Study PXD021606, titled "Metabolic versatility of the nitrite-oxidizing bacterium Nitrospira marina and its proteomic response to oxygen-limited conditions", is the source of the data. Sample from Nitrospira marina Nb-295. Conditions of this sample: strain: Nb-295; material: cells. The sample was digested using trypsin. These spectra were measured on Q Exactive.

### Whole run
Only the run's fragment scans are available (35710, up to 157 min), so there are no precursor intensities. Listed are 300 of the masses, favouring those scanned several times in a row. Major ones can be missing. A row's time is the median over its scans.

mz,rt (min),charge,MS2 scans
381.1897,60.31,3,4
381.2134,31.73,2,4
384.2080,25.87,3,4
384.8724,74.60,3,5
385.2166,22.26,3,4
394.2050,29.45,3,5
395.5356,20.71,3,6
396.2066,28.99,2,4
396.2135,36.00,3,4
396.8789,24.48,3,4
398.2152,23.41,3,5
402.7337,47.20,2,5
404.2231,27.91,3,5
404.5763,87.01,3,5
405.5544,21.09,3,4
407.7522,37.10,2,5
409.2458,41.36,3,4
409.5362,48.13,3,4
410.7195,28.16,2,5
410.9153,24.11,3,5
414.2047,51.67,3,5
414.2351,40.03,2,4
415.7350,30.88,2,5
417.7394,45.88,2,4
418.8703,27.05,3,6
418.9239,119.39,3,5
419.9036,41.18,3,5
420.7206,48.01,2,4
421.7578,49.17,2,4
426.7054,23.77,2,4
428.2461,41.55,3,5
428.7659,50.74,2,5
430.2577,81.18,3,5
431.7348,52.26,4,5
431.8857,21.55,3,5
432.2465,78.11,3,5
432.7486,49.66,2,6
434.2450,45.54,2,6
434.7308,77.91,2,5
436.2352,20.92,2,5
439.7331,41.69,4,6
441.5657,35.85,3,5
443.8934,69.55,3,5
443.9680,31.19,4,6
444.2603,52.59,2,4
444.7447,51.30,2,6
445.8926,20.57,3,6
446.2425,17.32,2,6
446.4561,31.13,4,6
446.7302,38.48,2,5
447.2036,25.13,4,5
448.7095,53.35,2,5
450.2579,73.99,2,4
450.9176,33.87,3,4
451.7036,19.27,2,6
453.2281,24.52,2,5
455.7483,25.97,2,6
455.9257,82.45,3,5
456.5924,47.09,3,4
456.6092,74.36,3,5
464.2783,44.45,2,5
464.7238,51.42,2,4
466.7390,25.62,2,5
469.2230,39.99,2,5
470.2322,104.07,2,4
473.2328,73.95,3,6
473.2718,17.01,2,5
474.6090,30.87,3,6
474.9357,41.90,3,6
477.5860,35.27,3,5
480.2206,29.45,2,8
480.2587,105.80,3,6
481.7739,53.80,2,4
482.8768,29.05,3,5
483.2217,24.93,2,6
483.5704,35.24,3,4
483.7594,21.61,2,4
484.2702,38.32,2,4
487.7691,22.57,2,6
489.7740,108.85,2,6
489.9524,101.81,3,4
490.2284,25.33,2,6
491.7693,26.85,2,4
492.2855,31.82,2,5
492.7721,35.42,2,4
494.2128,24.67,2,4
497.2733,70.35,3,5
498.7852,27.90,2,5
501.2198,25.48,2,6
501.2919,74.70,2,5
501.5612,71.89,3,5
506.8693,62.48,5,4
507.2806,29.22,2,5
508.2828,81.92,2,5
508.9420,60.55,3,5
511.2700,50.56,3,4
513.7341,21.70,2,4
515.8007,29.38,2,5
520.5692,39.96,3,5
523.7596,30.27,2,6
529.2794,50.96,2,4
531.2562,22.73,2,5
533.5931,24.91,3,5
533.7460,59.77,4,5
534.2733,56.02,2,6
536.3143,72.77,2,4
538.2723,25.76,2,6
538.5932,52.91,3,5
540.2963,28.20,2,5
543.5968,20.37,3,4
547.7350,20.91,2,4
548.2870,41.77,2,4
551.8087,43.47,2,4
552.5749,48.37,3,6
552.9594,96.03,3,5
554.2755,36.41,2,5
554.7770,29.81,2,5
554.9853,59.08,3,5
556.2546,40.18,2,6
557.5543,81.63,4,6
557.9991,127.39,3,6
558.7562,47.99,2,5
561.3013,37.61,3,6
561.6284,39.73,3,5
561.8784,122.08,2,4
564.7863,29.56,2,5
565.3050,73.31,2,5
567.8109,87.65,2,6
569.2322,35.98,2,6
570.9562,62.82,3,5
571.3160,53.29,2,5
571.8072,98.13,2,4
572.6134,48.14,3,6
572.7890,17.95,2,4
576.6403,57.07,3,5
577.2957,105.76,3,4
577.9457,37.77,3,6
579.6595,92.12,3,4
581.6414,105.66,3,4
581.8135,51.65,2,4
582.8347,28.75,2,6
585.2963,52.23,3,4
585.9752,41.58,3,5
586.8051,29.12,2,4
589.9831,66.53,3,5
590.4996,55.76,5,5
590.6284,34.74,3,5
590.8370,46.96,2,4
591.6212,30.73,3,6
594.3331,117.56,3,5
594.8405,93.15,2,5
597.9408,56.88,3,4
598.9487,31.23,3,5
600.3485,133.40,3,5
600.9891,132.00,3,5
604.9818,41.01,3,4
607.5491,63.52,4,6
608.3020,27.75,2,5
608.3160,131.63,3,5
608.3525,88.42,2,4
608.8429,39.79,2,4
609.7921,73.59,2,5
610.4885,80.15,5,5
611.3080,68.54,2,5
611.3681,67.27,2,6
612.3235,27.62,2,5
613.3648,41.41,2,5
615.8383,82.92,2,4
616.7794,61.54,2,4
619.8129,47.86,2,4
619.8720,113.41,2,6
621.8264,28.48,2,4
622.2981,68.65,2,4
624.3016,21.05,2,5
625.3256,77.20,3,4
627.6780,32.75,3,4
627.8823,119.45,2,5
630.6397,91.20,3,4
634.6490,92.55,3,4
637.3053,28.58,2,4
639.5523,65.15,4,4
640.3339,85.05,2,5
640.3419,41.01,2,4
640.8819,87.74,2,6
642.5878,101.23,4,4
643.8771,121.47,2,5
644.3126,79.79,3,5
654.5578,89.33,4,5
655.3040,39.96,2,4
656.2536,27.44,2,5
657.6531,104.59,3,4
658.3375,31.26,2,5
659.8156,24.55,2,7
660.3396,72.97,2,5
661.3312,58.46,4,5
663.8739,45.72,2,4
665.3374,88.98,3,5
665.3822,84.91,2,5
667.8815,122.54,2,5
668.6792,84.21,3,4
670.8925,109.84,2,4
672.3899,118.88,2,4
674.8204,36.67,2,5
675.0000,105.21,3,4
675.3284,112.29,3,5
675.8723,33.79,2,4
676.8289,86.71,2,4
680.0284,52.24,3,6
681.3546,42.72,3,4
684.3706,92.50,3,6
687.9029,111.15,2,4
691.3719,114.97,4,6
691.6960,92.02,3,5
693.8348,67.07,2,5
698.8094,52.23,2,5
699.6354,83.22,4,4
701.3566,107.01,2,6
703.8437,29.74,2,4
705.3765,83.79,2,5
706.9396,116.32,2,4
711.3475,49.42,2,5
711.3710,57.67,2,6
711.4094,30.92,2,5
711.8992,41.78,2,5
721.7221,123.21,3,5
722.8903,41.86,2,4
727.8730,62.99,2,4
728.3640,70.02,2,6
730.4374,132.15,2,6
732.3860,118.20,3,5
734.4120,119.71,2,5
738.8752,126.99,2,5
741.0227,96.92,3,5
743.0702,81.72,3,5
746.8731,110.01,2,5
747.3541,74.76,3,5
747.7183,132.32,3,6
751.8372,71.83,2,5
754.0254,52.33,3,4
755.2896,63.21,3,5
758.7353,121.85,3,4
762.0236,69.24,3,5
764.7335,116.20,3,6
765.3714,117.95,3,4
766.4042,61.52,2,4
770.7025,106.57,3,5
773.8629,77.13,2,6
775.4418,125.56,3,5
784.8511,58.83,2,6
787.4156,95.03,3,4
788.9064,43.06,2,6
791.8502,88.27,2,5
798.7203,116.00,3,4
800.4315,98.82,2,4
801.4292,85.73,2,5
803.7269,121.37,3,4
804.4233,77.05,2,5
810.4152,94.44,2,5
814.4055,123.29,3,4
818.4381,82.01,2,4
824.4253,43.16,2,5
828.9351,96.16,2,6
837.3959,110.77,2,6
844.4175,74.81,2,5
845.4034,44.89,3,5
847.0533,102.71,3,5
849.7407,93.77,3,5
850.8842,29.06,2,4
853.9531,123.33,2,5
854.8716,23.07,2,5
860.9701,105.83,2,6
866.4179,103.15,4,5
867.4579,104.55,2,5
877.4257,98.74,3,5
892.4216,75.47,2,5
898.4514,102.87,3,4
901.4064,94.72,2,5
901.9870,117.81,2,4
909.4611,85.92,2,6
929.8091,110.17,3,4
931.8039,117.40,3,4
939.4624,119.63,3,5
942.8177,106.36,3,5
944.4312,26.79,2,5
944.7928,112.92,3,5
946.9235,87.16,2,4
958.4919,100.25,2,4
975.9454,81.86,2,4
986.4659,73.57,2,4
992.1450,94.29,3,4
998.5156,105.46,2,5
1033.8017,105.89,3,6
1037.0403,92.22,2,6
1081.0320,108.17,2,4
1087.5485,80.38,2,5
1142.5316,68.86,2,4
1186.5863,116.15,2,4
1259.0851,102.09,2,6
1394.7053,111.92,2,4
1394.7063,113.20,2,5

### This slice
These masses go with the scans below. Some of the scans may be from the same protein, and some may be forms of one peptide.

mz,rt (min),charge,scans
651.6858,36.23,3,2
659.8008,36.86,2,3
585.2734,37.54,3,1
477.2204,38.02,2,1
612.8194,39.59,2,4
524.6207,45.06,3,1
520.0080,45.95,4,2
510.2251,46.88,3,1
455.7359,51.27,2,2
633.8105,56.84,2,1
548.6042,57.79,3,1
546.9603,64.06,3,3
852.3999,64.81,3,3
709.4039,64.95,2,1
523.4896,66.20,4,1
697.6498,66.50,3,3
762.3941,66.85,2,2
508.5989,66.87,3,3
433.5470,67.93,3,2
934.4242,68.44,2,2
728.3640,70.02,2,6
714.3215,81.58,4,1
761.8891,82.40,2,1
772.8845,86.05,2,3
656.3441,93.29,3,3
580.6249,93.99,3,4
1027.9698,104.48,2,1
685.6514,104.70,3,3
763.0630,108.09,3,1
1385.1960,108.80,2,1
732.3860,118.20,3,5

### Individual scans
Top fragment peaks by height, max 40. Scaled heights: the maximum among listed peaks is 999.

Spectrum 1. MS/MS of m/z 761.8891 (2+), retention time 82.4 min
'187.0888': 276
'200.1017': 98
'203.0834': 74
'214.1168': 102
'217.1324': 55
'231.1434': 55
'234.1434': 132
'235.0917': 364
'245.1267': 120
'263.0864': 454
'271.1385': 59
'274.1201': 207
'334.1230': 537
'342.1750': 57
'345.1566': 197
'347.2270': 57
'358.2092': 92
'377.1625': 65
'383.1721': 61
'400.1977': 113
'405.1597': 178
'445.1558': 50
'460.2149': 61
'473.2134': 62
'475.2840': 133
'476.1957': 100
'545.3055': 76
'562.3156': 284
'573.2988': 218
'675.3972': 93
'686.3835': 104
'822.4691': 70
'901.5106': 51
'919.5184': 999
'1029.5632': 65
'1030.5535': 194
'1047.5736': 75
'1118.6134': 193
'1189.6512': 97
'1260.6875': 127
Identified fragments:
- 200.1017: int AQ
- 203.0834: int MA
- 214.1168: int AAA
- 217.1324: int PF-CO
- 234.1434: y2
- 235.0917: a2
- 245.1267: int PF
- 263.0864: b2
- 271.1385: int AAQ
- 274.1201: int MAA
- 334.1230: b3
- 342.1750: int AAAQ
- 345.1566: int MAAA
- 347.2270: y3
- 358.2092: int PFI
- 377.1625: a4
- 405.1597: b4
- 475.2840: y5
- 476.1957: b5
- 562.3156: y6
- 573.2988: int PFISGA
- 675.3972: y7
- 822.4691: y8
- 901.5106: y9-H2O
- 919.5184: y9
- 1029.5632: y10-H2O
- 1030.5535: y10-NH3
- 1047.5736: y10
- 1118.6134: y11
- 1189.6512: y12
- 1260.6875: y13
Interpretation: MMAAAQPFISGAISK, 99%
Source protein: Vitamin B12-dependent ribonucleotide reductase (nrdJ, A0A0K2GCN6, Nitrospira moscoviensis)

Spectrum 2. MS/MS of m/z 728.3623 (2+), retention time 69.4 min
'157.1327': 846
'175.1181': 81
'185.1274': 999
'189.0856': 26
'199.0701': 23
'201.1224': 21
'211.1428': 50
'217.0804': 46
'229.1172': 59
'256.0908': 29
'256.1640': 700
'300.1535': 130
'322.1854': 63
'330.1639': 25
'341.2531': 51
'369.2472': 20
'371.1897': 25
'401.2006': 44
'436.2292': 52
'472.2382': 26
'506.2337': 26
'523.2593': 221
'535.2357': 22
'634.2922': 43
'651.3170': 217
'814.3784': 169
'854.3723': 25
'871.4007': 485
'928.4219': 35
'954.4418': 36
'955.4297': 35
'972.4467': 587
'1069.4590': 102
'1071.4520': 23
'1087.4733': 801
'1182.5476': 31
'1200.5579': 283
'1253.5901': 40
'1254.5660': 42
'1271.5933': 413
Identified fragments: nothing assigned
Interpretation: not identified

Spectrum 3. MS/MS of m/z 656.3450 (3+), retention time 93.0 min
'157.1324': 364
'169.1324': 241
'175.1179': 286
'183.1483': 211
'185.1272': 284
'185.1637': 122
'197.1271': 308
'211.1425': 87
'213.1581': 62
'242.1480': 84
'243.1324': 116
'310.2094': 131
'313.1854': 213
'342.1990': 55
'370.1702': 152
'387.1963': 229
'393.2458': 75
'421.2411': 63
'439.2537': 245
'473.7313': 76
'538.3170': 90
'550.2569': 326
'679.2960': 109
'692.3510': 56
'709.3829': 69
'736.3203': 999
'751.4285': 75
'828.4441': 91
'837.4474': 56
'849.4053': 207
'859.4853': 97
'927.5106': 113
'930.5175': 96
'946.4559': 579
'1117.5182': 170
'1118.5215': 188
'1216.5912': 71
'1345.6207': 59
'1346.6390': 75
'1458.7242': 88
Identified fragments:
- 157.1324: a2
- 169.1324: int PV-CO
- 175.1179: y1
- 183.1483: int PL-CO
- 185.1272: b2
- 185.1637: int VI-CO
- 197.1271: int PV
- 211.1425: int PL
- 213.1581: int VI
- 242.1480: int LQ
- 243.1324: int IE
- 310.2094: int PVI
- 313.1854: b3
- 342.1990: int VIE
- 370.1702: y3-NH3
- 387.1963: y3
- 439.2537: int PVIE
- 473.7313: y8++
- 538.3170: int PVIEV
- 550.2569: y4
- 679.2960: y5
- 736.3203: y6
- 751.4285: b7
- 849.4053: y7
- 946.4559: y8
- 1117.5182: y10
- 1118.5215: y10 M+1
- 1216.5912: y11
- 1345.6207: y12
- 1458.7242: y13
Interpretation: ALQPVIEVGNPLGEYPDR, 99%
Source protein: a variant or close relative of Putative Nitrite oxidoreductase, alpha subunit (NITMOv2_4534, A0A0K2GIY8, Nitrospira moscoviensis)

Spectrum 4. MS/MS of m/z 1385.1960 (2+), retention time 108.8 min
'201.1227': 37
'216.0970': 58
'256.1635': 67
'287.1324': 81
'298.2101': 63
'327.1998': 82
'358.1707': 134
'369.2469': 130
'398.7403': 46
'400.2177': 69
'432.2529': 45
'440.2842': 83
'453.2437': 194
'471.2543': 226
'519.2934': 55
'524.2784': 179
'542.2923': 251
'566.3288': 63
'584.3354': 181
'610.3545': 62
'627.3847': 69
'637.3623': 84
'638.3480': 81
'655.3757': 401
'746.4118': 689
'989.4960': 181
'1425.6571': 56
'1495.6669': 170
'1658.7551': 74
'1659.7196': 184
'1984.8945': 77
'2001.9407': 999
Identified fragments:
- 201.1227: int IS
- 216.0970: int SQ
- 256.1635: int AAI
- 287.1324: int SQA
- 298.2101: b3
- 358.1707: int SQAA
- 400.2177: int AISQ
- 432.2529: y4
- 519.2934: y5
- 566.3288: b6-H2O
- 584.3354: b6
- 637.3623: b7-H2O
- 638.3480: b7-NH3
- 655.3757: b7
- 746.4118: y8
- 989.4960: y10
- 1495.6669: y15
- 1658.7551: y16
- 1984.8945: y19-NH3
- 2001.9407: y19
Interpretation: LAISQAAIPFVYGNYGDQN[+0.9840]GVASGLSR, 90%
Source protein: 2-oxoacid:ferredoxin oxidoreductase, beta subunit (forB, A0A0K2G8D4, Nitrospira moscoviensis)

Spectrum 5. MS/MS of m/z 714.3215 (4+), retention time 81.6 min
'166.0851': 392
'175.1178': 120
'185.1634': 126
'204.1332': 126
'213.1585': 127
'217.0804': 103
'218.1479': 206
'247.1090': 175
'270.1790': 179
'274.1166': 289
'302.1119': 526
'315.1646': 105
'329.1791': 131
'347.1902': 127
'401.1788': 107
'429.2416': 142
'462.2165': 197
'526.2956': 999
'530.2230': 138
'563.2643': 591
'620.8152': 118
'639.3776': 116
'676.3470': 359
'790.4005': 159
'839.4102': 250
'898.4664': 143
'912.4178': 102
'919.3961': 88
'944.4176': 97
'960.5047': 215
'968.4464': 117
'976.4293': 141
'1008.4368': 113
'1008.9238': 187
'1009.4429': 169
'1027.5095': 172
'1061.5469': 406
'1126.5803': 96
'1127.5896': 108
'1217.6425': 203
Identified fragments:
- 218.1479: y2
- 247.1090: b2
- 315.1646: int DAK
- 329.1791: y3-H2O
- 347.1902: y3
- 563.2643: y5
- 676.3470: y6
- 839.4102: y7
- 968.4464: y8
- 976.4293: y16++
- 1008.4368: b17++
Interpretation: VM[+15.9949]EDAKNVEN[+0.9840]DRYAFSEYISEEAK, 70%; or VM[+15.9949]EDAKN[+0.9840]VENDRYAFSEYISEEAK, 10%
Source protein: 2-oxoacid:ferredoxin oxidoreductase, beta subunit (forB, A0A0K2G8D4, Nitrospira moscoviensis), if the peptide is right

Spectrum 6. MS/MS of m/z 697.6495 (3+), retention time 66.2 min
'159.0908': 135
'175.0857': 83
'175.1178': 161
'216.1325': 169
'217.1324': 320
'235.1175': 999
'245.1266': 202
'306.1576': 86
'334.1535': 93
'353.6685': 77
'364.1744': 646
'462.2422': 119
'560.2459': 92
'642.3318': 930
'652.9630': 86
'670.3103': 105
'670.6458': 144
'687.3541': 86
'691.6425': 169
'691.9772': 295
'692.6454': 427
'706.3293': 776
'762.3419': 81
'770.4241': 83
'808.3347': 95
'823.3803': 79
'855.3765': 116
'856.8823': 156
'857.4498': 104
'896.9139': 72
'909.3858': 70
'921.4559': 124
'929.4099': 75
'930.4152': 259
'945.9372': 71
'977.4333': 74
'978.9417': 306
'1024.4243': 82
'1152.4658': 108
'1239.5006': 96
Identified fragments:
- 159.0908: imm(W)
- 175.1178: y1
- 216.1325: int SK
- 217.1324: int PF-CO
- 235.1175: b2
- 245.1266: int PF
- 306.1576: int FW-CO
- 334.1535: int FW
- 353.6685: y5++
- 364.1744: b3-H2O
- 462.2422: y3
- 560.2459: int PFWE
- 642.3318: y5-CH4SO
- 691.6425: p-H2O+++
- 691.9772: p-NH3+++
- 706.3293: y5
- 762.3419: y12++
- 770.4241: y6-CH4SO
- 808.3347: b6-H2O
- 823.3803: y13-CH4SO++
- 855.3765: y13++
- 909.3858: b7-H2O
- 921.4559: y7
- 977.4333: y15++
- 1152.4658: b9-H2O
- 1239.5006: b10-H2O
Interpretation: HPFWEETNESKPM[+15.9949]WTR, 99%
Source protein: Putative Nitrite oxidoreductase, alpha subunit (NITMOv2_4534, A0A0K2GIY8, Nitrospira moscoviensis)

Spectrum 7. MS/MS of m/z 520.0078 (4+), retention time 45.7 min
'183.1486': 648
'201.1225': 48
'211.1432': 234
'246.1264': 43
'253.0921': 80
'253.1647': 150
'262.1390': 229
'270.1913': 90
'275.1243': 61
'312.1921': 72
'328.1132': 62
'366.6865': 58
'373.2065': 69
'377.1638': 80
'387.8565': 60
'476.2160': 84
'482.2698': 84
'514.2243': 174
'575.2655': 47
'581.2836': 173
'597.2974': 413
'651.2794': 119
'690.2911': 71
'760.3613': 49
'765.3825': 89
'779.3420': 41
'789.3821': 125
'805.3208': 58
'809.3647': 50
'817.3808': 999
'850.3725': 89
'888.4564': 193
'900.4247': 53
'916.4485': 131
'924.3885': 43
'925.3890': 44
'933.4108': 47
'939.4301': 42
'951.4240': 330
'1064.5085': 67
Identified fragments:
- 262.1390: y2
- 312.1921: int PIT
- 328.1132: int PDD
- 377.1638: y3
- 387.8565: y10+++
- 476.2160: y8++
- 514.2243: y4
- 581.2836: y10++
- 651.2794: y5
- 779.3420: y6
- 850.3725: y7
- 888.4564: a8
- 916.4485: b8
- 933.4108: y8-H2O
- 951.4240: y8
- 1064.5085: y9
Interpretation: VRPDDYGIPITAQHHDDK, 99%
Source protein: a variant or close relative of Putative Nitrite oxidoreductase, alpha subunit (NITMOv2_4534, A0A0K2GIY8, Nitrospira moscoviensis)

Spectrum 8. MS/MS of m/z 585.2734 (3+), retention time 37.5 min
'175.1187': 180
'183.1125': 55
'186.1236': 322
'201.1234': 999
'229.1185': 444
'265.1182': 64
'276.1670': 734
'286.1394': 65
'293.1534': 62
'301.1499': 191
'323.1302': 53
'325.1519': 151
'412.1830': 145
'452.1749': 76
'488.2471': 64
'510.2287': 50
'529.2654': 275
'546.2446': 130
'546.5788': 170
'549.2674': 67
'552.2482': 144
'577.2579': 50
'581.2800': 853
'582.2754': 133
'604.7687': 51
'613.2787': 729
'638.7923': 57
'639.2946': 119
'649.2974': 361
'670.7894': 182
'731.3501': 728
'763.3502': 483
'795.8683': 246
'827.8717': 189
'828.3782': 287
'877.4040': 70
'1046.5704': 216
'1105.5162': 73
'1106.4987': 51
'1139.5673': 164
Identified fragments:
- 175.1187: y1
- 186.1236: int GK
- 201.1234: a2
- 229.1185: b2
- 276.1670: y2
- 286.1394: b3
- 293.1534: y5-CH4SO++
- 301.1499: int GKD
- 325.1519: y5++
- 488.2471: y4-CH4SO
- 529.2654: b5
- 552.2482: y4
- 577.2579: int PLTGGE[+21.9819]
- 581.2800: y11-CH4SO++
- 604.7687: y11-NH3++
- 613.2787: y11++
- 638.7923: y12-CH4SO++
- 649.2974: y5
- 670.7894: y12++
- 731.3501: y14-CH4SO++
- 763.3502: y14++
- 795.8683: y15-CH4SO++
- 827.8717: y15++
- 828.3782: y15++ M+1
- 877.4040: p++
- 1105.5162: b11
Interpretation: VEGKDPLTGGEPM[+15.9949]ETR and a sodium ion in place of a proton (+21.982 Da), position not fixed by the fragments, 90%
Source protein: Nitrite oxidoreductase beta subunit (nxrB, U6BKS5, Nitrospira marina)

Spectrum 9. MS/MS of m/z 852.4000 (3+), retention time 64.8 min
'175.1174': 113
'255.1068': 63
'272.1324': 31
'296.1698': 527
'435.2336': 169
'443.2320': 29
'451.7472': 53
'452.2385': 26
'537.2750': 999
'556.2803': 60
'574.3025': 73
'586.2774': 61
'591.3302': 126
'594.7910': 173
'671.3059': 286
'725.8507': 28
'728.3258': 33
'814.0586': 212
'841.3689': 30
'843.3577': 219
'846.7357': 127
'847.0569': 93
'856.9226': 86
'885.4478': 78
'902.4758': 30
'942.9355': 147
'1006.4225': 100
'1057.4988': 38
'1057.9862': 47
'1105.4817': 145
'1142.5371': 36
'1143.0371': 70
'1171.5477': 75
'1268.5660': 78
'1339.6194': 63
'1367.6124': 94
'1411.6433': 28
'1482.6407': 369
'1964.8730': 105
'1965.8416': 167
Identified fragments:
- 175.1174: y1
- 255.1068: b2-NH3
- 272.1324: b2
- 296.1698: y4++
- 435.2336: y3
- 443.2320: y7-NH3++
- 451.7472: y7++
- 537.2750: y9++
- 556.2803: b5
- 574.3025: y4-NH3
- 586.2774: y10-NH3++
- 591.3302: y4
- 594.7910: y10++
- 671.3059: b6
- 725.8507: y12++
- 728.3258: b7
- 814.0586: y21+++
- 843.3577: b8
- 846.7357: p-NH3+++
- 856.9226: y14++
- 885.4478: y7-NH3
- 902.4758: y7
- 942.9355: y16++
- 1006.4225: b9
- 1057.4988: y18++
- 1105.4817: b10
- 1142.5371: y20++
- 1143.0371: y20++ M+1
- 1171.5477: y10-NH3
- 1268.5660: b11
- 1339.6194: a12
- 1367.6124: b12
- 1482.6407: b13
- 1964.8730: b18
Interpretation: DRGINDGDYVYVDGNPVDRPYR, 99%
Source protein: Putative Nitrite oxidoreductase, alpha subunit (NITMOv2_4534, A0A0K2GIY8, Nitrospira moscoviensis)

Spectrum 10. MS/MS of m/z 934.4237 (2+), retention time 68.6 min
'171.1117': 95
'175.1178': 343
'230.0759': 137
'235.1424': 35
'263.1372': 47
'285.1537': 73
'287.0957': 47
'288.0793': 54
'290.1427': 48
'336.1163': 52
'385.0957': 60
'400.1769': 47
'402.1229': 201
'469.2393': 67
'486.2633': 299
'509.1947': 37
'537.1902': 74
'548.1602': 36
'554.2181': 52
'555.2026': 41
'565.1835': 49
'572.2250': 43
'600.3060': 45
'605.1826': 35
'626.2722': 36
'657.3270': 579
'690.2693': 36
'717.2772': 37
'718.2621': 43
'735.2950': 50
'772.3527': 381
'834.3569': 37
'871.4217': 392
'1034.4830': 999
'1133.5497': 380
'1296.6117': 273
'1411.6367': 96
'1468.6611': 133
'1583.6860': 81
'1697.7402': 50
Identified fragments:
- 171.1117: b2
- 175.1178: y1
- 230.0759: int ND
- 235.1424: int YV-CO
- 263.1372: int YV
- 285.1537: b3
- 287.0957: int NDG
- 288.0793: int DGD
- 290.1427: y2
- 336.1163: int GDY
- 400.1769: b4
- 402.1229: int NDGD
- 469.2393: y4-NH3
- 486.2633: y4
- 554.2181: b6-H2O
- 555.2026: b6-NH3
- 572.2250: b6
- 600.3060: y5
- 657.3270: y6
- 717.2772: b7-H2O
- 718.2621: b7-NH3
- 735.2950: b7
- 772.3527: y7
- 834.3569: b8
- 871.4217: y8
- 1034.4830: y9
- 1133.5497: y10
- 1296.6117: y11
- 1411.6367: y12
- 1468.6611: y13
- 1583.6860: y14
- 1697.7402: y15
Interpretation: GINDGDYVYVDGNPVDR, 99%
Source protein: Putative Nitrite oxidoreductase, alpha subunit (NITMOv2_4534, A0A0K2GIY8, Nitrospira moscoviensis)

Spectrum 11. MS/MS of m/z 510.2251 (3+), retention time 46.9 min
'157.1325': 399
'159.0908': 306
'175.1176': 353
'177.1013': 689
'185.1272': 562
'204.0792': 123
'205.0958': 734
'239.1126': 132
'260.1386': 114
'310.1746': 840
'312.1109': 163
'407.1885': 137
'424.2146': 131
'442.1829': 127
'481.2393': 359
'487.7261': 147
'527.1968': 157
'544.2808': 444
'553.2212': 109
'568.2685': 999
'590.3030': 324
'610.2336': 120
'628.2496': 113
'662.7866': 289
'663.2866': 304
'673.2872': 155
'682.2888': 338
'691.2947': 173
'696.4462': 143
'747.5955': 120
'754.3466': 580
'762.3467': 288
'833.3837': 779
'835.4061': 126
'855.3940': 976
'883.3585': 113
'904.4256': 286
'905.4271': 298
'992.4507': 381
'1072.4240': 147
Identified fragments:
- 159.0908: imm(W)
- 177.1013: a2
- 205.0958: b2
- 239.1126: int HT
- 310.1746: y2
- 312.1109: int C[+71.0371]H
- 407.1885: y3-NH3
- 424.2146: y3
- 481.2393: y4
- 487.7261: y8-H2O++
- 553.2212: b10++
- 568.2685: y5
- 662.7866: y11++
- 663.2866: y11++ M+1
- 682.2888: y12-H2O++
- 691.2947: y12++
- 754.3466: y6
- 855.3940: y7
- 992.4507: y8
Interpretation: FGTGC[+71.0371]HTWSGNYK, 70%
Source protein: a variant or close relative of Putative Nitrite oxidoreductase, alpha subunit (NITMOv2_4534, A0A0K2GIY8, Nitrospira moscoviensis), if the peptide is right

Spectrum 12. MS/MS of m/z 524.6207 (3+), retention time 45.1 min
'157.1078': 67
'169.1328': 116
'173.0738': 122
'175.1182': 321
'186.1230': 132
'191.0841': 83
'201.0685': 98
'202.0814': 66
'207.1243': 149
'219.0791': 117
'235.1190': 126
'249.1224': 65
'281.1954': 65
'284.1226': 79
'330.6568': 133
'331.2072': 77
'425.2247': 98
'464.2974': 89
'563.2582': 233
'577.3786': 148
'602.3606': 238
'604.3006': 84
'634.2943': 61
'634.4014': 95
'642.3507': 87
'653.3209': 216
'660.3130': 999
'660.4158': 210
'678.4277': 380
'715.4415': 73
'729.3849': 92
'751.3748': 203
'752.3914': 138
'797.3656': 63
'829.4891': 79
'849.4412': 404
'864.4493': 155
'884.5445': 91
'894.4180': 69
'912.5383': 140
Identified fragments:
- 157.1078: y1-H2O
- 175.1182: y1
- 207.1243: int PH-CO
- 235.1190: int PH
- 284.1226: int PGE
- 330.6568: y6++
- 331.2072: b6-NH3++
- 464.2974: b4
- 563.2582: y5
- 577.3786: b5
- 660.3130: y6
- 660.4158: b6-H2O
- 678.4277: b6
- 797.3656: y7
- 884.5445: a8
- 894.4180: y8
- 912.5383: b8
Interpretation: RPPIITPHPGEMAR, 99%
Source protein: Bifunctional NAD(P)H-hydrate repair enzyme (nnr, A0ABM8QV62, Nitrospira defluvii)

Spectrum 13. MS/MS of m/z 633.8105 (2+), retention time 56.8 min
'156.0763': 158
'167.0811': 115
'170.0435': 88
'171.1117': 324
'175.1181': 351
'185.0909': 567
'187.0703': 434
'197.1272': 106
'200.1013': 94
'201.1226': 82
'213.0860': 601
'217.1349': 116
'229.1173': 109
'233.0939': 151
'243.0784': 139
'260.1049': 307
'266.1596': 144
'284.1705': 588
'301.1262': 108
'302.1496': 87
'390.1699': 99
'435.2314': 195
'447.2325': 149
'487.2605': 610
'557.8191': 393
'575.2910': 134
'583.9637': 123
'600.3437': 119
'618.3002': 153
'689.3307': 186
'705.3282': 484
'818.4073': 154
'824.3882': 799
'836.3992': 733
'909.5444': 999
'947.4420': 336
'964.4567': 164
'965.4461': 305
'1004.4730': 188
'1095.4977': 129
Identified fragments:
- 171.1117: b2
- 266.1596: y2-H2O
- 284.1705: y2
- 302.1496: b3
- 447.2325: y3
- 575.2910: y4
- 689.3307: y5
- 836.3992: y6
- 964.4567: y7
- 1095.4977: y8
Interpretation: GLMQFNQYHK via the M+1 peak, 99%
Source protein: Bifunctional uridylyltransferase/uridylyl-removing enzyme (glnD, A0A0K2GAR8, Nitrospira moscoviensis)

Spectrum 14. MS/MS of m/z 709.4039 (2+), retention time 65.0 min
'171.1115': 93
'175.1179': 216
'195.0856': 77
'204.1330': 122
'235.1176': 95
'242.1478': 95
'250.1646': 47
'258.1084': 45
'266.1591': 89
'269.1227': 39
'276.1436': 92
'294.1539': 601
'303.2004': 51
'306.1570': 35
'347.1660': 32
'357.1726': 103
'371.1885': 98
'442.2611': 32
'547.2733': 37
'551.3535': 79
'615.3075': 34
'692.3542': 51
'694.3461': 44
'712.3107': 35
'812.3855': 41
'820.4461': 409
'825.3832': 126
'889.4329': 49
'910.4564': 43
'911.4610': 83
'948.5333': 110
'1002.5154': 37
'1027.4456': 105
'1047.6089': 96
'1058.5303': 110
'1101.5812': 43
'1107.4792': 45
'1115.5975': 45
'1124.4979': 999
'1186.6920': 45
Identified fragments:
- 171.1115: b2
- 204.1330: y2
- 242.1478: b3
- 258.1084: int GAE
- 303.2004: y3
- 357.1726: int GAEV
- 371.1885: b4
- 820.4461: y8
- 889.4329: b9
- 948.5333: y9
- 1002.5154: b10
- 1047.6089: y10
- 1115.5975: b11
Interpretation: IGAEVKPGDILVGK with a sodium ion in place of a proton (+21.982 Da) (unlocalised), 90%
Source protein: DNA-directed RNA polymerase subunit beta (rpoB, A0A0K2GAJ6, Nitrospira moscoviensis)

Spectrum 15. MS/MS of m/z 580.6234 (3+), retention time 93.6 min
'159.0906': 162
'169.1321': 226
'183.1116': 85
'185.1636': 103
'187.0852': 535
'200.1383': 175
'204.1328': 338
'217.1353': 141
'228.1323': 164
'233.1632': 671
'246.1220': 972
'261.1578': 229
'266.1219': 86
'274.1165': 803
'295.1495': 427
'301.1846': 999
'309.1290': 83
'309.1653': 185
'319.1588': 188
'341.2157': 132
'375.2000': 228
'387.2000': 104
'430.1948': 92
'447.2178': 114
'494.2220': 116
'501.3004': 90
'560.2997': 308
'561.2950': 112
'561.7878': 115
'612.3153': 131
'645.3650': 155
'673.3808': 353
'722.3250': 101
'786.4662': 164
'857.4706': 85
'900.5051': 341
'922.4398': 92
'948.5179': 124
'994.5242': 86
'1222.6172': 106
Identified fragments:
- 159.0906: imm(W)
- 204.1328: y2
- 246.1220: a2
- 274.1165: b2
- 301.1846: y3
- 387.2000: b3
- 501.3004: y5
- 722.3250: int PMHQLD
- 857.4706: y8
- 994.5242: y9
- 1222.6172: y11
Interpretation: SWLMPMHQLDSLPGK, 75%

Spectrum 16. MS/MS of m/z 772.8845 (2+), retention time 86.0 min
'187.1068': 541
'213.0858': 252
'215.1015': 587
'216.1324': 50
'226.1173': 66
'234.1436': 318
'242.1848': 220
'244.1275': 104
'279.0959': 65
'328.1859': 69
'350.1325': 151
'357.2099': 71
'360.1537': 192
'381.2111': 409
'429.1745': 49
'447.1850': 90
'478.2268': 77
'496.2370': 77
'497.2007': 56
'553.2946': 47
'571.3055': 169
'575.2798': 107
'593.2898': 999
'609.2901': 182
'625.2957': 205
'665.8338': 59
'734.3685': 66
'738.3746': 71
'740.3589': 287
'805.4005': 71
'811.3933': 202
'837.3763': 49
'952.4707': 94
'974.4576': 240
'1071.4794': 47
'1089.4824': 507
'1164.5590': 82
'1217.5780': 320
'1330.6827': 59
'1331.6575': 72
Identified fragments:
- 187.1068: a2
- 213.0858: int PD
- 215.1015: b2
- 216.1324: y2-H2O
- 234.1436: y2
- 279.0959: int DY
- 328.1859: b3
- 350.1325: int ADY
- 360.1537: int FPD
- 381.2111: y3
- 447.1850: int PDFS
- 478.2268: y4-H2O
- 496.2370: y4
- 575.2798: y5-H2O
- 593.2898: y5
- 609.2901: y10++
- 665.8338: y11++
- 740.3589: y6
- 805.4005: b7
- 952.4707: b8
- 1164.5590: b10
- 1217.5780: y10
Interpretation: DVIADYKFPDFSK, 99%
Source protein: a variant or close relative of Putative Nitrite oxidoreductase, alpha subunit (NITMOv2_4534, A0A0K2GIY8, Nitrospira moscoviensis)

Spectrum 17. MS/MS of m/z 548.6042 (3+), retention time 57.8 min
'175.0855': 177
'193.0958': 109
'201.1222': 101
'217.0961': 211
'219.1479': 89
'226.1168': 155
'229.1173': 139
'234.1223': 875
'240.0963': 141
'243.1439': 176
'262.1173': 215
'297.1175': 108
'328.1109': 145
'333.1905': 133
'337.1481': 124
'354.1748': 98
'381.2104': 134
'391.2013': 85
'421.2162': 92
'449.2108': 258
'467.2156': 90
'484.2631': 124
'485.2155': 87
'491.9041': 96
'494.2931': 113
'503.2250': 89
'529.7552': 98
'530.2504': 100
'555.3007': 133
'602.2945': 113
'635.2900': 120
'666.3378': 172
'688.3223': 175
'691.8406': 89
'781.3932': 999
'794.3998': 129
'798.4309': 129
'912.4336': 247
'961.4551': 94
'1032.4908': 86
Identified fragments: nothing assigned
Interpretation: not identified

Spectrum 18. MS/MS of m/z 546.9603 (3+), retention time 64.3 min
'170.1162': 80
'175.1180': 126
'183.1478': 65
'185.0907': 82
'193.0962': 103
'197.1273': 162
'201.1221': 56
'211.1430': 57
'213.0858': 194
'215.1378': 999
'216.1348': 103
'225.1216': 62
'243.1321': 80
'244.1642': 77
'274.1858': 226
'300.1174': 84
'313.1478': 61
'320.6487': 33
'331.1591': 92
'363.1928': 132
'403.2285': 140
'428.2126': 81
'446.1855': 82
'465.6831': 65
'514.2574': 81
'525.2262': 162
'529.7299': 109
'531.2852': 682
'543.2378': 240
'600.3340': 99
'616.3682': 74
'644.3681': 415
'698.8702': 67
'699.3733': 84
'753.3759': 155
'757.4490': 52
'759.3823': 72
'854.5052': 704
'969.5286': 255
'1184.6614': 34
Identified fragments:
- 175.1180: y1
- 225.1216: b2-NH3
- 428.2126: b4
- 525.2262: b5-H2O
- 543.2378: b5
- 699.3733: y13++
- 753.3759: b7
Interpretation: LQEGDPIIALTEPSR, 90%
Source protein: Efflux transporter periplasmic adaptor subunit (NSPZN2_150006, A0ABM8RA63, Nitrospira defluvii)

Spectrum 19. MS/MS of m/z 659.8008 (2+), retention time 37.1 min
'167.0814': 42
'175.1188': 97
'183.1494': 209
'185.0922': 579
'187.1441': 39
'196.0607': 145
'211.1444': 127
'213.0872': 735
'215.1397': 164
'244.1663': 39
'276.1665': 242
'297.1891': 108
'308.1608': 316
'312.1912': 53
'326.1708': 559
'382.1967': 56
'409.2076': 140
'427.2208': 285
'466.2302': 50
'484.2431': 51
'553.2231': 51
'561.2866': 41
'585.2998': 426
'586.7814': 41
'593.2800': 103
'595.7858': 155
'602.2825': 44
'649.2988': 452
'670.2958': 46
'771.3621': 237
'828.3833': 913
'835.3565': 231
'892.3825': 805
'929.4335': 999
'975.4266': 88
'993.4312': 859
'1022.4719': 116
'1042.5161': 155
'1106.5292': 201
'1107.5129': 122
Relative to scan 8, the neutral mass is about 435.21 Da lighter. Shared peaks include scan 8's y1, y2 and y5. Moved by the same mass: that scan's b11 to 670.2958 (b7 here).
Identified fragments:
- 175.1188: y1
- 183.1494: int PL-CO
- 185.0922: a2
- 187.1441: int LT-CO
- 211.1444: int PL
- 213.0872: b2
- 215.1397: int LT
- 276.1665: y2
- 308.1608: b3-H2O
- 312.1912: int PLT
- 326.1708: b3
- 409.2076: b4-H2O
- 427.2208: b4
- 466.2302: b5-H2O
- 484.2431: b5
- 585.2998: y5-CH4SO
- 593.2800: y11-H2O++
- 602.2825: y11++
- 649.2988: y5
- 670.2958: b7
- 771.3621: y7-CH4SO
- 828.3833: y8-CH4SO
- 835.3565: y7
- 892.3825: y8
- 929.4335: y9-CH4SO
- 975.4266: y9-H2O
- 993.4312: y9
- 1042.5161: y10-CH4SO
- 1106.5292: y10
Interpretation: DPLTGGEPM[+15.9949]ETR, 99%
Source protein: Nitrite oxidoreductase beta subunit (nxrB, U6BKS5, Nitrospira marina)

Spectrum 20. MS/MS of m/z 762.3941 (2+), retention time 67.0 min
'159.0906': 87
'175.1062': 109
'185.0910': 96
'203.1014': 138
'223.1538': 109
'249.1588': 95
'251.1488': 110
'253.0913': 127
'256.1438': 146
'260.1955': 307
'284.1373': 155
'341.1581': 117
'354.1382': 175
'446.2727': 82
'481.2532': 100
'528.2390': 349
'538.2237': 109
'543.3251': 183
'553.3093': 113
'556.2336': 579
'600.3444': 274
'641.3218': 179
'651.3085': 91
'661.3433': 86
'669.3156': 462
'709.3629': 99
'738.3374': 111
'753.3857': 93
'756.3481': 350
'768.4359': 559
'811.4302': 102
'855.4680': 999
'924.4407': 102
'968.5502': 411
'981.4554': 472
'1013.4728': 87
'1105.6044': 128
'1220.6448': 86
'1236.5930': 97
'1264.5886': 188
Identified fragments:
- 159.0906: imm(W)
- 175.1062: a2
- 185.0910: b2-H2O
- 203.1014: b2
- 223.1538: int HI-CO
- 251.1488: int HI
- 253.0913: int DH
- 256.1438: int PW-CO
- 260.1955: y2
- 284.1373: int PW
- 341.1581: int GPW
- 354.1382: int TDH
- 446.2727: y3
- 528.2390: a5
- 538.2237: b5-H2O
- 543.3251: y4
- 553.3093: y10++
- 556.2336: b5
- 600.3444: y5
- 641.3218: a6
- 651.3085: b6-H2O
- 661.3433: y12++
- 669.3156: b6
- 738.3374: b7-H2O
- 753.3857: p-H2O++
- 756.3481: b7
- 768.4359: y7
- 855.4680: y8
- 924.4407: b9
- 968.5502: y9
- 981.4554: b10
- 1105.6044: y10
- 1220.6448: y11
- 1236.5930: a12
- 1264.5886: b12
Interpretation: TTTDHISPAGPWLK, 99%
Source protein: Aconitate hydratase A (acnA, A0A0K2G845, Nitrospira moscoviensis)

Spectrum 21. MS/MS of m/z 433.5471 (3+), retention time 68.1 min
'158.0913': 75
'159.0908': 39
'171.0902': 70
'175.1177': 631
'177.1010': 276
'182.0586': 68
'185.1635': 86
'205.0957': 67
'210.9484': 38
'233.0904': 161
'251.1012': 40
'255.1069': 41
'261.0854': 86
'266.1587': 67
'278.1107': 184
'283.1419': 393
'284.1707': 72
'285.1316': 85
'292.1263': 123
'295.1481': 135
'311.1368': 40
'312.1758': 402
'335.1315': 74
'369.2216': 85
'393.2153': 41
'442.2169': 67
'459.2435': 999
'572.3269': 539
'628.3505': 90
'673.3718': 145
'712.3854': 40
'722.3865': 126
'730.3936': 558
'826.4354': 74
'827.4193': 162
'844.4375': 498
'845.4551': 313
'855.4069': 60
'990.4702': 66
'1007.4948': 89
Identified fragments:
- 158.0913: y1-NH3
- 175.1177: y1
- 177.1010: int GF-CO
- 205.0957: int GF
- 278.1107: int YN
- 283.1419: int FY-CO
- 285.1316: int FH
- 292.1263: b3
- 295.1481: y2-NH3
- 311.1368: int FY
- 312.1758: y2
- 335.1315: int YNG
- 442.2169: y3-NH3
- 459.2435: y3
- 572.3269: y4
- 673.3718: y5
- 712.3854: y6-H2O
- 730.3936: y6
- 844.4375: y7
- 990.4702: y8-NH3
- 1007.4948: y8
Interpretation: SGFYNGTIFHR, 99%
Source protein: Peptidyl-prolyl cis-trans isomerase (ppiA, D8PBF9, Nitrospira defluvii)

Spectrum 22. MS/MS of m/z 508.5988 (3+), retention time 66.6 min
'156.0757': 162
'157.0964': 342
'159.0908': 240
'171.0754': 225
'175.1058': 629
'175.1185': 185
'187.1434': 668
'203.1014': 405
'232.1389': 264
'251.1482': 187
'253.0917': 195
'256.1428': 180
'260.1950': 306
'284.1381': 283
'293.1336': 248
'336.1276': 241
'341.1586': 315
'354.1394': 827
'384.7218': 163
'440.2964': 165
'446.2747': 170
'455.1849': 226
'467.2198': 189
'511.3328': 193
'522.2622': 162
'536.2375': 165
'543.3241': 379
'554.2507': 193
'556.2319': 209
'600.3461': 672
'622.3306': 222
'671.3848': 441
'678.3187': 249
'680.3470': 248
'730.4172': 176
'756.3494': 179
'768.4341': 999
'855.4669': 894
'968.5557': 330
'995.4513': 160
The same neutral mass as scan 20, in a different charge state and at about the same time. Shared peaks include that scan's b7, y2, y3, y4, y5, y7, y8 and y9.
Identified fragments:
- 159.0908: imm(W)
- 175.1058: a2
- 203.1014: b2
- 251.1482: int HI
- 253.0917: int DH
- 256.1428: int PW-CO
- 260.1950: y2
- 284.1381: int PW
- 336.1276: int TDH-H2O
- 341.1586: int GPW
- 354.1394: int TDH
- 384.7218: y7++
- 446.2747: y3
- 455.1849: int TTDH
- 467.2198: int TDHI
- 543.3241: y4
- 556.2319: b5
- 600.3461: y5
- 622.3306: int PAGPWL
- 671.3848: y6
- 756.3494: b7
- 768.4341: y7
- 855.4669: y8
- 968.5557: y9
Interpretation: TTTDHISPAGPWLK, 99%
Source protein: Aconitate hydratase A (acnA, A0A0K2G845, Nitrospira moscoviensis)

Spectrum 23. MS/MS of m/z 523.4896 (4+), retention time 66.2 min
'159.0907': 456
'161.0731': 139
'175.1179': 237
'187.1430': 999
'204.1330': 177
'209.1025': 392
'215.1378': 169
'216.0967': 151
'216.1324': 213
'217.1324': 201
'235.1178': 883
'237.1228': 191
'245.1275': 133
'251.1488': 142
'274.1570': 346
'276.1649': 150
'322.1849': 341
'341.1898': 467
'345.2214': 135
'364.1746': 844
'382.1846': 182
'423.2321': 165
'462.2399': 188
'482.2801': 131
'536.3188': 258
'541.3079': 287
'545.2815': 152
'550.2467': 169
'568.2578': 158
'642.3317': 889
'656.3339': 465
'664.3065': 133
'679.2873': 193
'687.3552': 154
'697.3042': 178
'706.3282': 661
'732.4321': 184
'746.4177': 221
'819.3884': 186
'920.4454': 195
Same neutral mass as scan 6, in a different charge state and at about the same time. The peaks in common include that scan's b2, y1, y3 and y5.
Identified fragments:
- 159.0907: imm(W)
- 175.1179: y1
- 235.1178: b2
- 276.1649: y2
- 364.1746: b3-H2O
- 382.1846: b3
- 462.2399: y3
- 545.2815: y4-CH4SO
- 550.2467: b4-H2O
- 568.2578: b4
- 642.3317: y5-CH4SO
- 679.2873: b5-H2O
- 697.3042: b5
- 706.3282: y5
Interpretation: HPFWEETNESKPM[+15.9949]WTR, 98%
Source protein: Putative Nitrite oxidoreductase, alpha subunit (NITMOv2_4534, A0A0K2GIY8, Nitrospira moscoviensis)

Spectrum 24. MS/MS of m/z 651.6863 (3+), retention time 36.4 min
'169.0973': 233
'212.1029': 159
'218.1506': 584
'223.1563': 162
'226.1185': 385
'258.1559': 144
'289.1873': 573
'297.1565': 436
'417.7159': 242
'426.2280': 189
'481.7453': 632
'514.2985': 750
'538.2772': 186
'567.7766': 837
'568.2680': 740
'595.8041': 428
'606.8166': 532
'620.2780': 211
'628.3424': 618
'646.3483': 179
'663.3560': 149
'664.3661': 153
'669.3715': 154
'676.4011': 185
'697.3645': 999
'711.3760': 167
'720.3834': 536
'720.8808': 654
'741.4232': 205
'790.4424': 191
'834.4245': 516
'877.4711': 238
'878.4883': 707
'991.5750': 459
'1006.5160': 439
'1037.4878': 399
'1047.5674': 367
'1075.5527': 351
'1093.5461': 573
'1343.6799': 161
Identified fragments:
- 212.1029: int NP
- 218.1506: y2
- 226.1185: int PQ
- 258.1559: b2
- 289.1873: y3
- 297.1565: int PQA
- 417.7159: b8++
- 481.7453: b9++
- 514.2985: y5
- 606.8166: b11++
- 628.3424: y6
- 663.3560: b12++
- 669.3715: a7
- 697.3645: b7
- 711.3760: b13-H2O++
- 720.3834: b13++
- 720.8808: b13++ M+1
- 741.4232: y7
- 834.4245: b8
- 878.4883: y8
- 991.5750: y9
- 1047.5674: a10
- 1075.5527: b10
Interpretation: RTPGVGEHQLHINPQAAK, 50%; or RTPGVGEHQIHINPQAAK, 50%
Source protein: Putative Nitrite oxidoreductase, alpha subunit (NITMOv2_4534, A0A0K2GIY8, Nitrospira moscoviensis)

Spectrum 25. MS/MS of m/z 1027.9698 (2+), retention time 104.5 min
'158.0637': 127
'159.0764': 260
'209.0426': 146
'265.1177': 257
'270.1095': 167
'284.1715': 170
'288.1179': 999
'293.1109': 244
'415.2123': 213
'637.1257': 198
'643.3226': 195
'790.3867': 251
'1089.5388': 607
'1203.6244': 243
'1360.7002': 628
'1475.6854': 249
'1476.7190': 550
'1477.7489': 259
Identified fragments:
- 159.0764: b2
- 265.1177: int EY-CO
- 270.1095: b3-H2O
- 284.1715: y2
- 288.1179: b3
- 293.1109: int EY
- 415.2123: y3
- 643.3226: y5
- 790.3867: y6
- 1089.5388: y9
- 1360.7002: y12
Interpretation: TGEYEDGTLGEIFLDMHK, 90%
Source protein: a variant or close relative of Vitamin B12-dependent ribonucleotide reductase (nrdJ, A0A0K2GCN6, Nitrospira moscoviensis)

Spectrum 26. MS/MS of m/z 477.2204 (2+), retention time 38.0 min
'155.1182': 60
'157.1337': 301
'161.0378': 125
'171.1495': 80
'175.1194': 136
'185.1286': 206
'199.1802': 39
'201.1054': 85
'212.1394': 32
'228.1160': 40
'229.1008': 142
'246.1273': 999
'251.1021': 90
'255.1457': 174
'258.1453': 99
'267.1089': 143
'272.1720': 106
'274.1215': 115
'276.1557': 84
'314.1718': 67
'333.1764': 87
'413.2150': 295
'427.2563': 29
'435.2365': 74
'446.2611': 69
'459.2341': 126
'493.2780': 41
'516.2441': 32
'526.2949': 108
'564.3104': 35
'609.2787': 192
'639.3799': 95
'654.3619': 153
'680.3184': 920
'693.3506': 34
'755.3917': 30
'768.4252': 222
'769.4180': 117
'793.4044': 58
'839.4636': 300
Identified fragments:
- 157.1337: int IA-CO
- 175.1194: y1
- 185.1286: int IA
- 246.1273: a2
- 255.1457: y2-NH3
- 272.1720: y2
- 274.1215: b2
- 435.2365: y3
- 609.2787: y4
- 680.3184: y5
- 793.4044: y6
Interpretation: C[+57.0215]IAC[+71.0371]YPR, 90%
Source protein: Nitrite oxidoreductase beta subunit (nxrB, U6BKS5, Nitrospira marina)

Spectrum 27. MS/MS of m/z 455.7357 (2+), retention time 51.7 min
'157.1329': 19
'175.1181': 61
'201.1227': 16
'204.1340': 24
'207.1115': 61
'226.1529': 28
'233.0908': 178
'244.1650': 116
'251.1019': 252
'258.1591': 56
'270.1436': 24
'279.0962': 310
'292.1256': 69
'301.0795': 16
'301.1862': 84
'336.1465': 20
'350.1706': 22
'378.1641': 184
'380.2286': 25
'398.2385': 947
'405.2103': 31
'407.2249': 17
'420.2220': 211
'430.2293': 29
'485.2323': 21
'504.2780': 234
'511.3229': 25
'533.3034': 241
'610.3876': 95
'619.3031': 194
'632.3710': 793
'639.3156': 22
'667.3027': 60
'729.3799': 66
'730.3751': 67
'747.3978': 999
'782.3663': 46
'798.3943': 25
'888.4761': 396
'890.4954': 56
Identified fragments:
- 226.1529: y2-H2O
- 244.1650: y2
- 301.0795: b2
- 301.1862: y3
- 350.1706: int D[+21.9819]VI
- 380.2286: y4-H2O
- 398.2385: y4
- 511.3229: y5
- 610.3876: y6
- 667.3027: b6
- 730.3751: y7-NH3
- 747.3978: y7
Interpretation: YDVIPGPK plus a sodium ion in place of a proton (+21.982 Da), site not determined, 90%
Source protein: Nitrite oxidoreductase beta subunit (nxrB, U6BKS5, Nitrospira marina)

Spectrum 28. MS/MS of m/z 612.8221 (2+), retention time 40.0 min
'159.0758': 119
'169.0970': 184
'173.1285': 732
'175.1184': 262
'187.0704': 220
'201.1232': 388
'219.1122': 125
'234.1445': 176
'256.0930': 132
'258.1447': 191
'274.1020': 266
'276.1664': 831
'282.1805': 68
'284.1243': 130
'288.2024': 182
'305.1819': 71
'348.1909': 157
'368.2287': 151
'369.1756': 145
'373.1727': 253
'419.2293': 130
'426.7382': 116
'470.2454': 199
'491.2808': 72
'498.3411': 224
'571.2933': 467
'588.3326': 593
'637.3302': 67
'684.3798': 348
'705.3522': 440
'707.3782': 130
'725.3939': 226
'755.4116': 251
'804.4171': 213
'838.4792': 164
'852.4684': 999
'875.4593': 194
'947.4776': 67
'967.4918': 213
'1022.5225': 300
Identified fragments:
- 175.1184: y1
- 258.1447: b3
- 282.1805: int PAL
- 284.1243: int DPA
- 373.1727: b4
- 426.7382: y8++
- 470.2454: y4
- 571.2933: y5
- 684.3798: y6
- 755.4116: y7
- 852.4684: y8
- 967.4918: y9
Interpretation: SGIDPALTGTHR, 99%
Source protein: a variant or close relative of Putative Nitrite oxidoreductase, alpha subunit (NITMOv2_4534, A0A0K2GIY8, Nitrospira moscoviensis)

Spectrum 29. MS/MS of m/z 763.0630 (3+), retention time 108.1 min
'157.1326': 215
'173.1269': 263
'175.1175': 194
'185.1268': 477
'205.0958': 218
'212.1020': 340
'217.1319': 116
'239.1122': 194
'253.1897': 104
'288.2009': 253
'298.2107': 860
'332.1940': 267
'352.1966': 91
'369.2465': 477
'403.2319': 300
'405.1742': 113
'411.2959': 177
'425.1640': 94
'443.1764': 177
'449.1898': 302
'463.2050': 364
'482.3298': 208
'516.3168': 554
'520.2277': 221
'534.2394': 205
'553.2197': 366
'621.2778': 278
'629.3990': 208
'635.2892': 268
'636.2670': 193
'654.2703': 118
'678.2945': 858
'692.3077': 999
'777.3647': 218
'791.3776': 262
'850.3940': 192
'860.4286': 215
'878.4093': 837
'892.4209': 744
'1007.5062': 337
Identified fragments:
- 157.1326: a2
- 175.1175: y1
- 185.1268: b2
- 212.1020: int PN
- 298.2107: b3
- 332.1940: int IAF
- 369.2465: int AIIA
- 411.2959: b4
- 443.1764: int PEDT
- 463.2050: y4
- 482.3298: b5
- 534.2394: y5
- 553.2197: int PNPED
- 629.3990: b6
- 635.2892: y6
- 654.2703: int PNPEDT
- 692.3077: y7
- 791.3776: y8
- 892.4209: y9
Interpretation: LAIIAFPNPEDTITVGTAGC[+71.0371]GR, 70%
Source protein: a variant or close relative of 2-oxoacid:ferredoxin oxidoreductase, beta subunit (forB, A0A0K2G8D4, Nitrospira moscoviensis), if the peptide is right

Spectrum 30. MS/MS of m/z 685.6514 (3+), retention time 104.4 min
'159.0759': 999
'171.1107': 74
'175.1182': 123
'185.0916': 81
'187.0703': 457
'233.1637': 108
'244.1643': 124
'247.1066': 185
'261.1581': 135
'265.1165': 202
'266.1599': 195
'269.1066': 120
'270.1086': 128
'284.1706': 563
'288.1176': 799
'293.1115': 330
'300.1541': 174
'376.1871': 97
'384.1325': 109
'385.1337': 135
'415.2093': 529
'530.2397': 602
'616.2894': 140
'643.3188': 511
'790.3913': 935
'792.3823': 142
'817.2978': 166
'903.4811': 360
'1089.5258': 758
Same neutral mass as scan 25, at another charge and at about the same time. The peaks in common include scan 25's b2, b3, y2, y3, y5, y6 and y9.
Identified fragments:
- 159.0759: b2
- 171.1107: int LG
- 187.0703: int GE
- 233.1637: int IF-CO
- 261.1581: int IF
- 265.1165: int EY-CO
- 266.1599: y2-H2O
- 269.1066: int MH
- 270.1086: b3-H2O
- 284.1706: y2
- 288.1176: b3
- 293.1115: int EY
- 300.1541: int LGE
- 376.1871: int FLD
- 384.1325: int DMH
- 415.2093: y3
- 530.2397: y4
- 643.3188: y5
- 790.3913: y6
- 903.4811: y7
- 1089.5258: y9
Interpretation: TGEYEDGTLGEIFLDMHK, 99%
Source protein: a variant or close relative of Vitamin B12-dependent ribonucleotide reductase (nrdJ, A0A0K2GCN6, Nitrospira moscoviensis)

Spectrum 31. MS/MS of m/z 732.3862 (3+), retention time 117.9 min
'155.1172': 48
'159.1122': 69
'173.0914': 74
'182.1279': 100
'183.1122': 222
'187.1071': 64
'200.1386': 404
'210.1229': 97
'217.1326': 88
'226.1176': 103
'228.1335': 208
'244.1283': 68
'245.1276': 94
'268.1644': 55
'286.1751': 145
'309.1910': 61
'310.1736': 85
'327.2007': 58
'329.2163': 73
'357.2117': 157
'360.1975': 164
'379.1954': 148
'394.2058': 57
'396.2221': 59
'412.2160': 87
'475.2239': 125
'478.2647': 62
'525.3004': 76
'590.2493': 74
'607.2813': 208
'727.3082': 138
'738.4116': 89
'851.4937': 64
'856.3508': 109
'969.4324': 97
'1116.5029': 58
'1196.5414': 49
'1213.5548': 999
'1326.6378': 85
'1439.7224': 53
Identified fragments: nothing assigned
Interpretation: not identified

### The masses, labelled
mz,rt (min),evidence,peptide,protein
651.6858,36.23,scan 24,RTPGVGEHQLHINPQAAK (I or L uncertain),"Putative Nitrite oxidoreductase, alpha subunit (A0A0K2GIY8)"
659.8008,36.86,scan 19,DPLTGGEPM[+15.9949]ETR,nxrB
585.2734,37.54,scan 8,VEGKDPLTGGEPM[+15.9949]ETR + a sodium ion in place of a proton (+21.982 Da) (site open),nxrB
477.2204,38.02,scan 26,C[+57.0215]IAC[+71.0371]YPR,nxrB
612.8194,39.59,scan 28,SGIDPALTGTHR,"a variant or close relative of Putative Nitrite oxidoreductase, alpha subunit (A0A0K2GIY8)"
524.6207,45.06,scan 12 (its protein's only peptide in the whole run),RPPIITPHPGEMAR,nnr (rests on one peptide)
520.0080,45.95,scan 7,VRPDDYGIPITAQHHDDK,"a variant or close relative of Putative Nitrite oxidoreductase, alpha subunit (A0A0K2GIY8)"
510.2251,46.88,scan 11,FGTGC[+71.0371]HTWSGNYK (uncertain),"a variant or close relative of Putative Nitrite oxidoreductase, alpha subunit (A0A0K2GIY8), if the peptide is right"
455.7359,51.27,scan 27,YDVIPGPK with a sodium ion in place of a proton (+21.982 Da); the site is not settled,nxrB
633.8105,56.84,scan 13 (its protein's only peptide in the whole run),GLMQFNQYHK via the M+1 peak,glnD (rests on one peptide)
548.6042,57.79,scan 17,unassigned,-
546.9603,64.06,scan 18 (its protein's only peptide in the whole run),LQEGDPIIALTEPSR,Efflux transporter periplasmic adaptor subunit (A0ABM8RA63) (rests on one peptide)
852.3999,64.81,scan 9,DRGINDGDYVYVDGNPVDRPYR,"Putative Nitrite oxidoreductase, alpha subunit (A0A0K2GIY8)"
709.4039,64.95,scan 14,"IGAEVKPGDILVGK and a sodium ion in place of a proton (+21.982 Da), position not fixed by the fragments",rpoB
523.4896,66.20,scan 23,HPFWEETNESKPM[+15.9949]WTR,"Putative Nitrite oxidoreductase, alpha subunit (A0A0K2GIY8)"
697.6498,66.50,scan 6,HPFWEETNESKPM[+15.9949]WTR,"Putative Nitrite oxidoreductase, alpha subunit (A0A0K2GIY8)"
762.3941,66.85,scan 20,TTTDHISPAGPWLK,acnA
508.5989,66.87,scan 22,TTTDHISPAGPWLK,acnA
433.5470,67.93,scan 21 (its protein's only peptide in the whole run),SGFYNGTIFHR,ppiA (rests on one peptide)
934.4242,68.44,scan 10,GINDGDYVYVDGNPVDR,"Putative Nitrite oxidoreductase, alpha subunit (A0A0K2GIY8)"
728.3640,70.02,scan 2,unassigned,-
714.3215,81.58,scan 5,VM[+15.9949]EDAKNVEN[+0.9840]DRYAFSEYISEEAK (uncertain),"forB, if the peptide is right"
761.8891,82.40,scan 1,MMAAAQPFISGAISK,nrdJ
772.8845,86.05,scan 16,DVIADYKFPDFSK,"a variant or close relative of Putative Nitrite oxidoreductase, alpha subunit (A0A0K2GIY8)"
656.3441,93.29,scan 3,ALQPVIEVGNPLGEYPDR,"a variant or close relative of Putative Nitrite oxidoreductase, alpha subunit (A0A0K2GIY8)"
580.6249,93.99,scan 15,SWLMPMHQLDSLPGK (uncertain),-
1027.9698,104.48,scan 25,TGEYEDGTLGEIFLDMHK,a variant or close relative of nrdJ
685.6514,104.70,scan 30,TGEYEDGTLGEIFLDMHK,a variant or close relative of nrdJ
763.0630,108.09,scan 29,LAIIAFPNPEDTITVGTAGC[+71.0371]GR (uncertain),"a variant or close relative of forB, if the peptide is right"
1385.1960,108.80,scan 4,LAISQAAIPFVYGNYGDQN[+0.9840]GVASGLSR,forB
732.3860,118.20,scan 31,unassigned,-

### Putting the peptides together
- Scans 1, 25 and 30: 2 peptides of Vitamin B12-dependent ribonucleotide reductase (nrdJ, A0A0K2GCN6, Nitrospira moscoviensis) or of its close relatives.
- Scans 3, 6, 7, 9, 10, 16, 23, 24 and 28: 8 peptides of Putative Nitrite oxidoreductase, alpha subunit (NITMOv2_4534, A0A0K2GIY8, Nitrospira moscoviensis) or of its close relatives. Scan 11 may belong here too.
- Scans 8, 19, 26 and 27: 4 peptides of Nitrite oxidoreductase beta subunit (nxrB, U6BKS5, Nitrospira marina). These scans cover residues 233-255 and 361-368 of its 399 residues.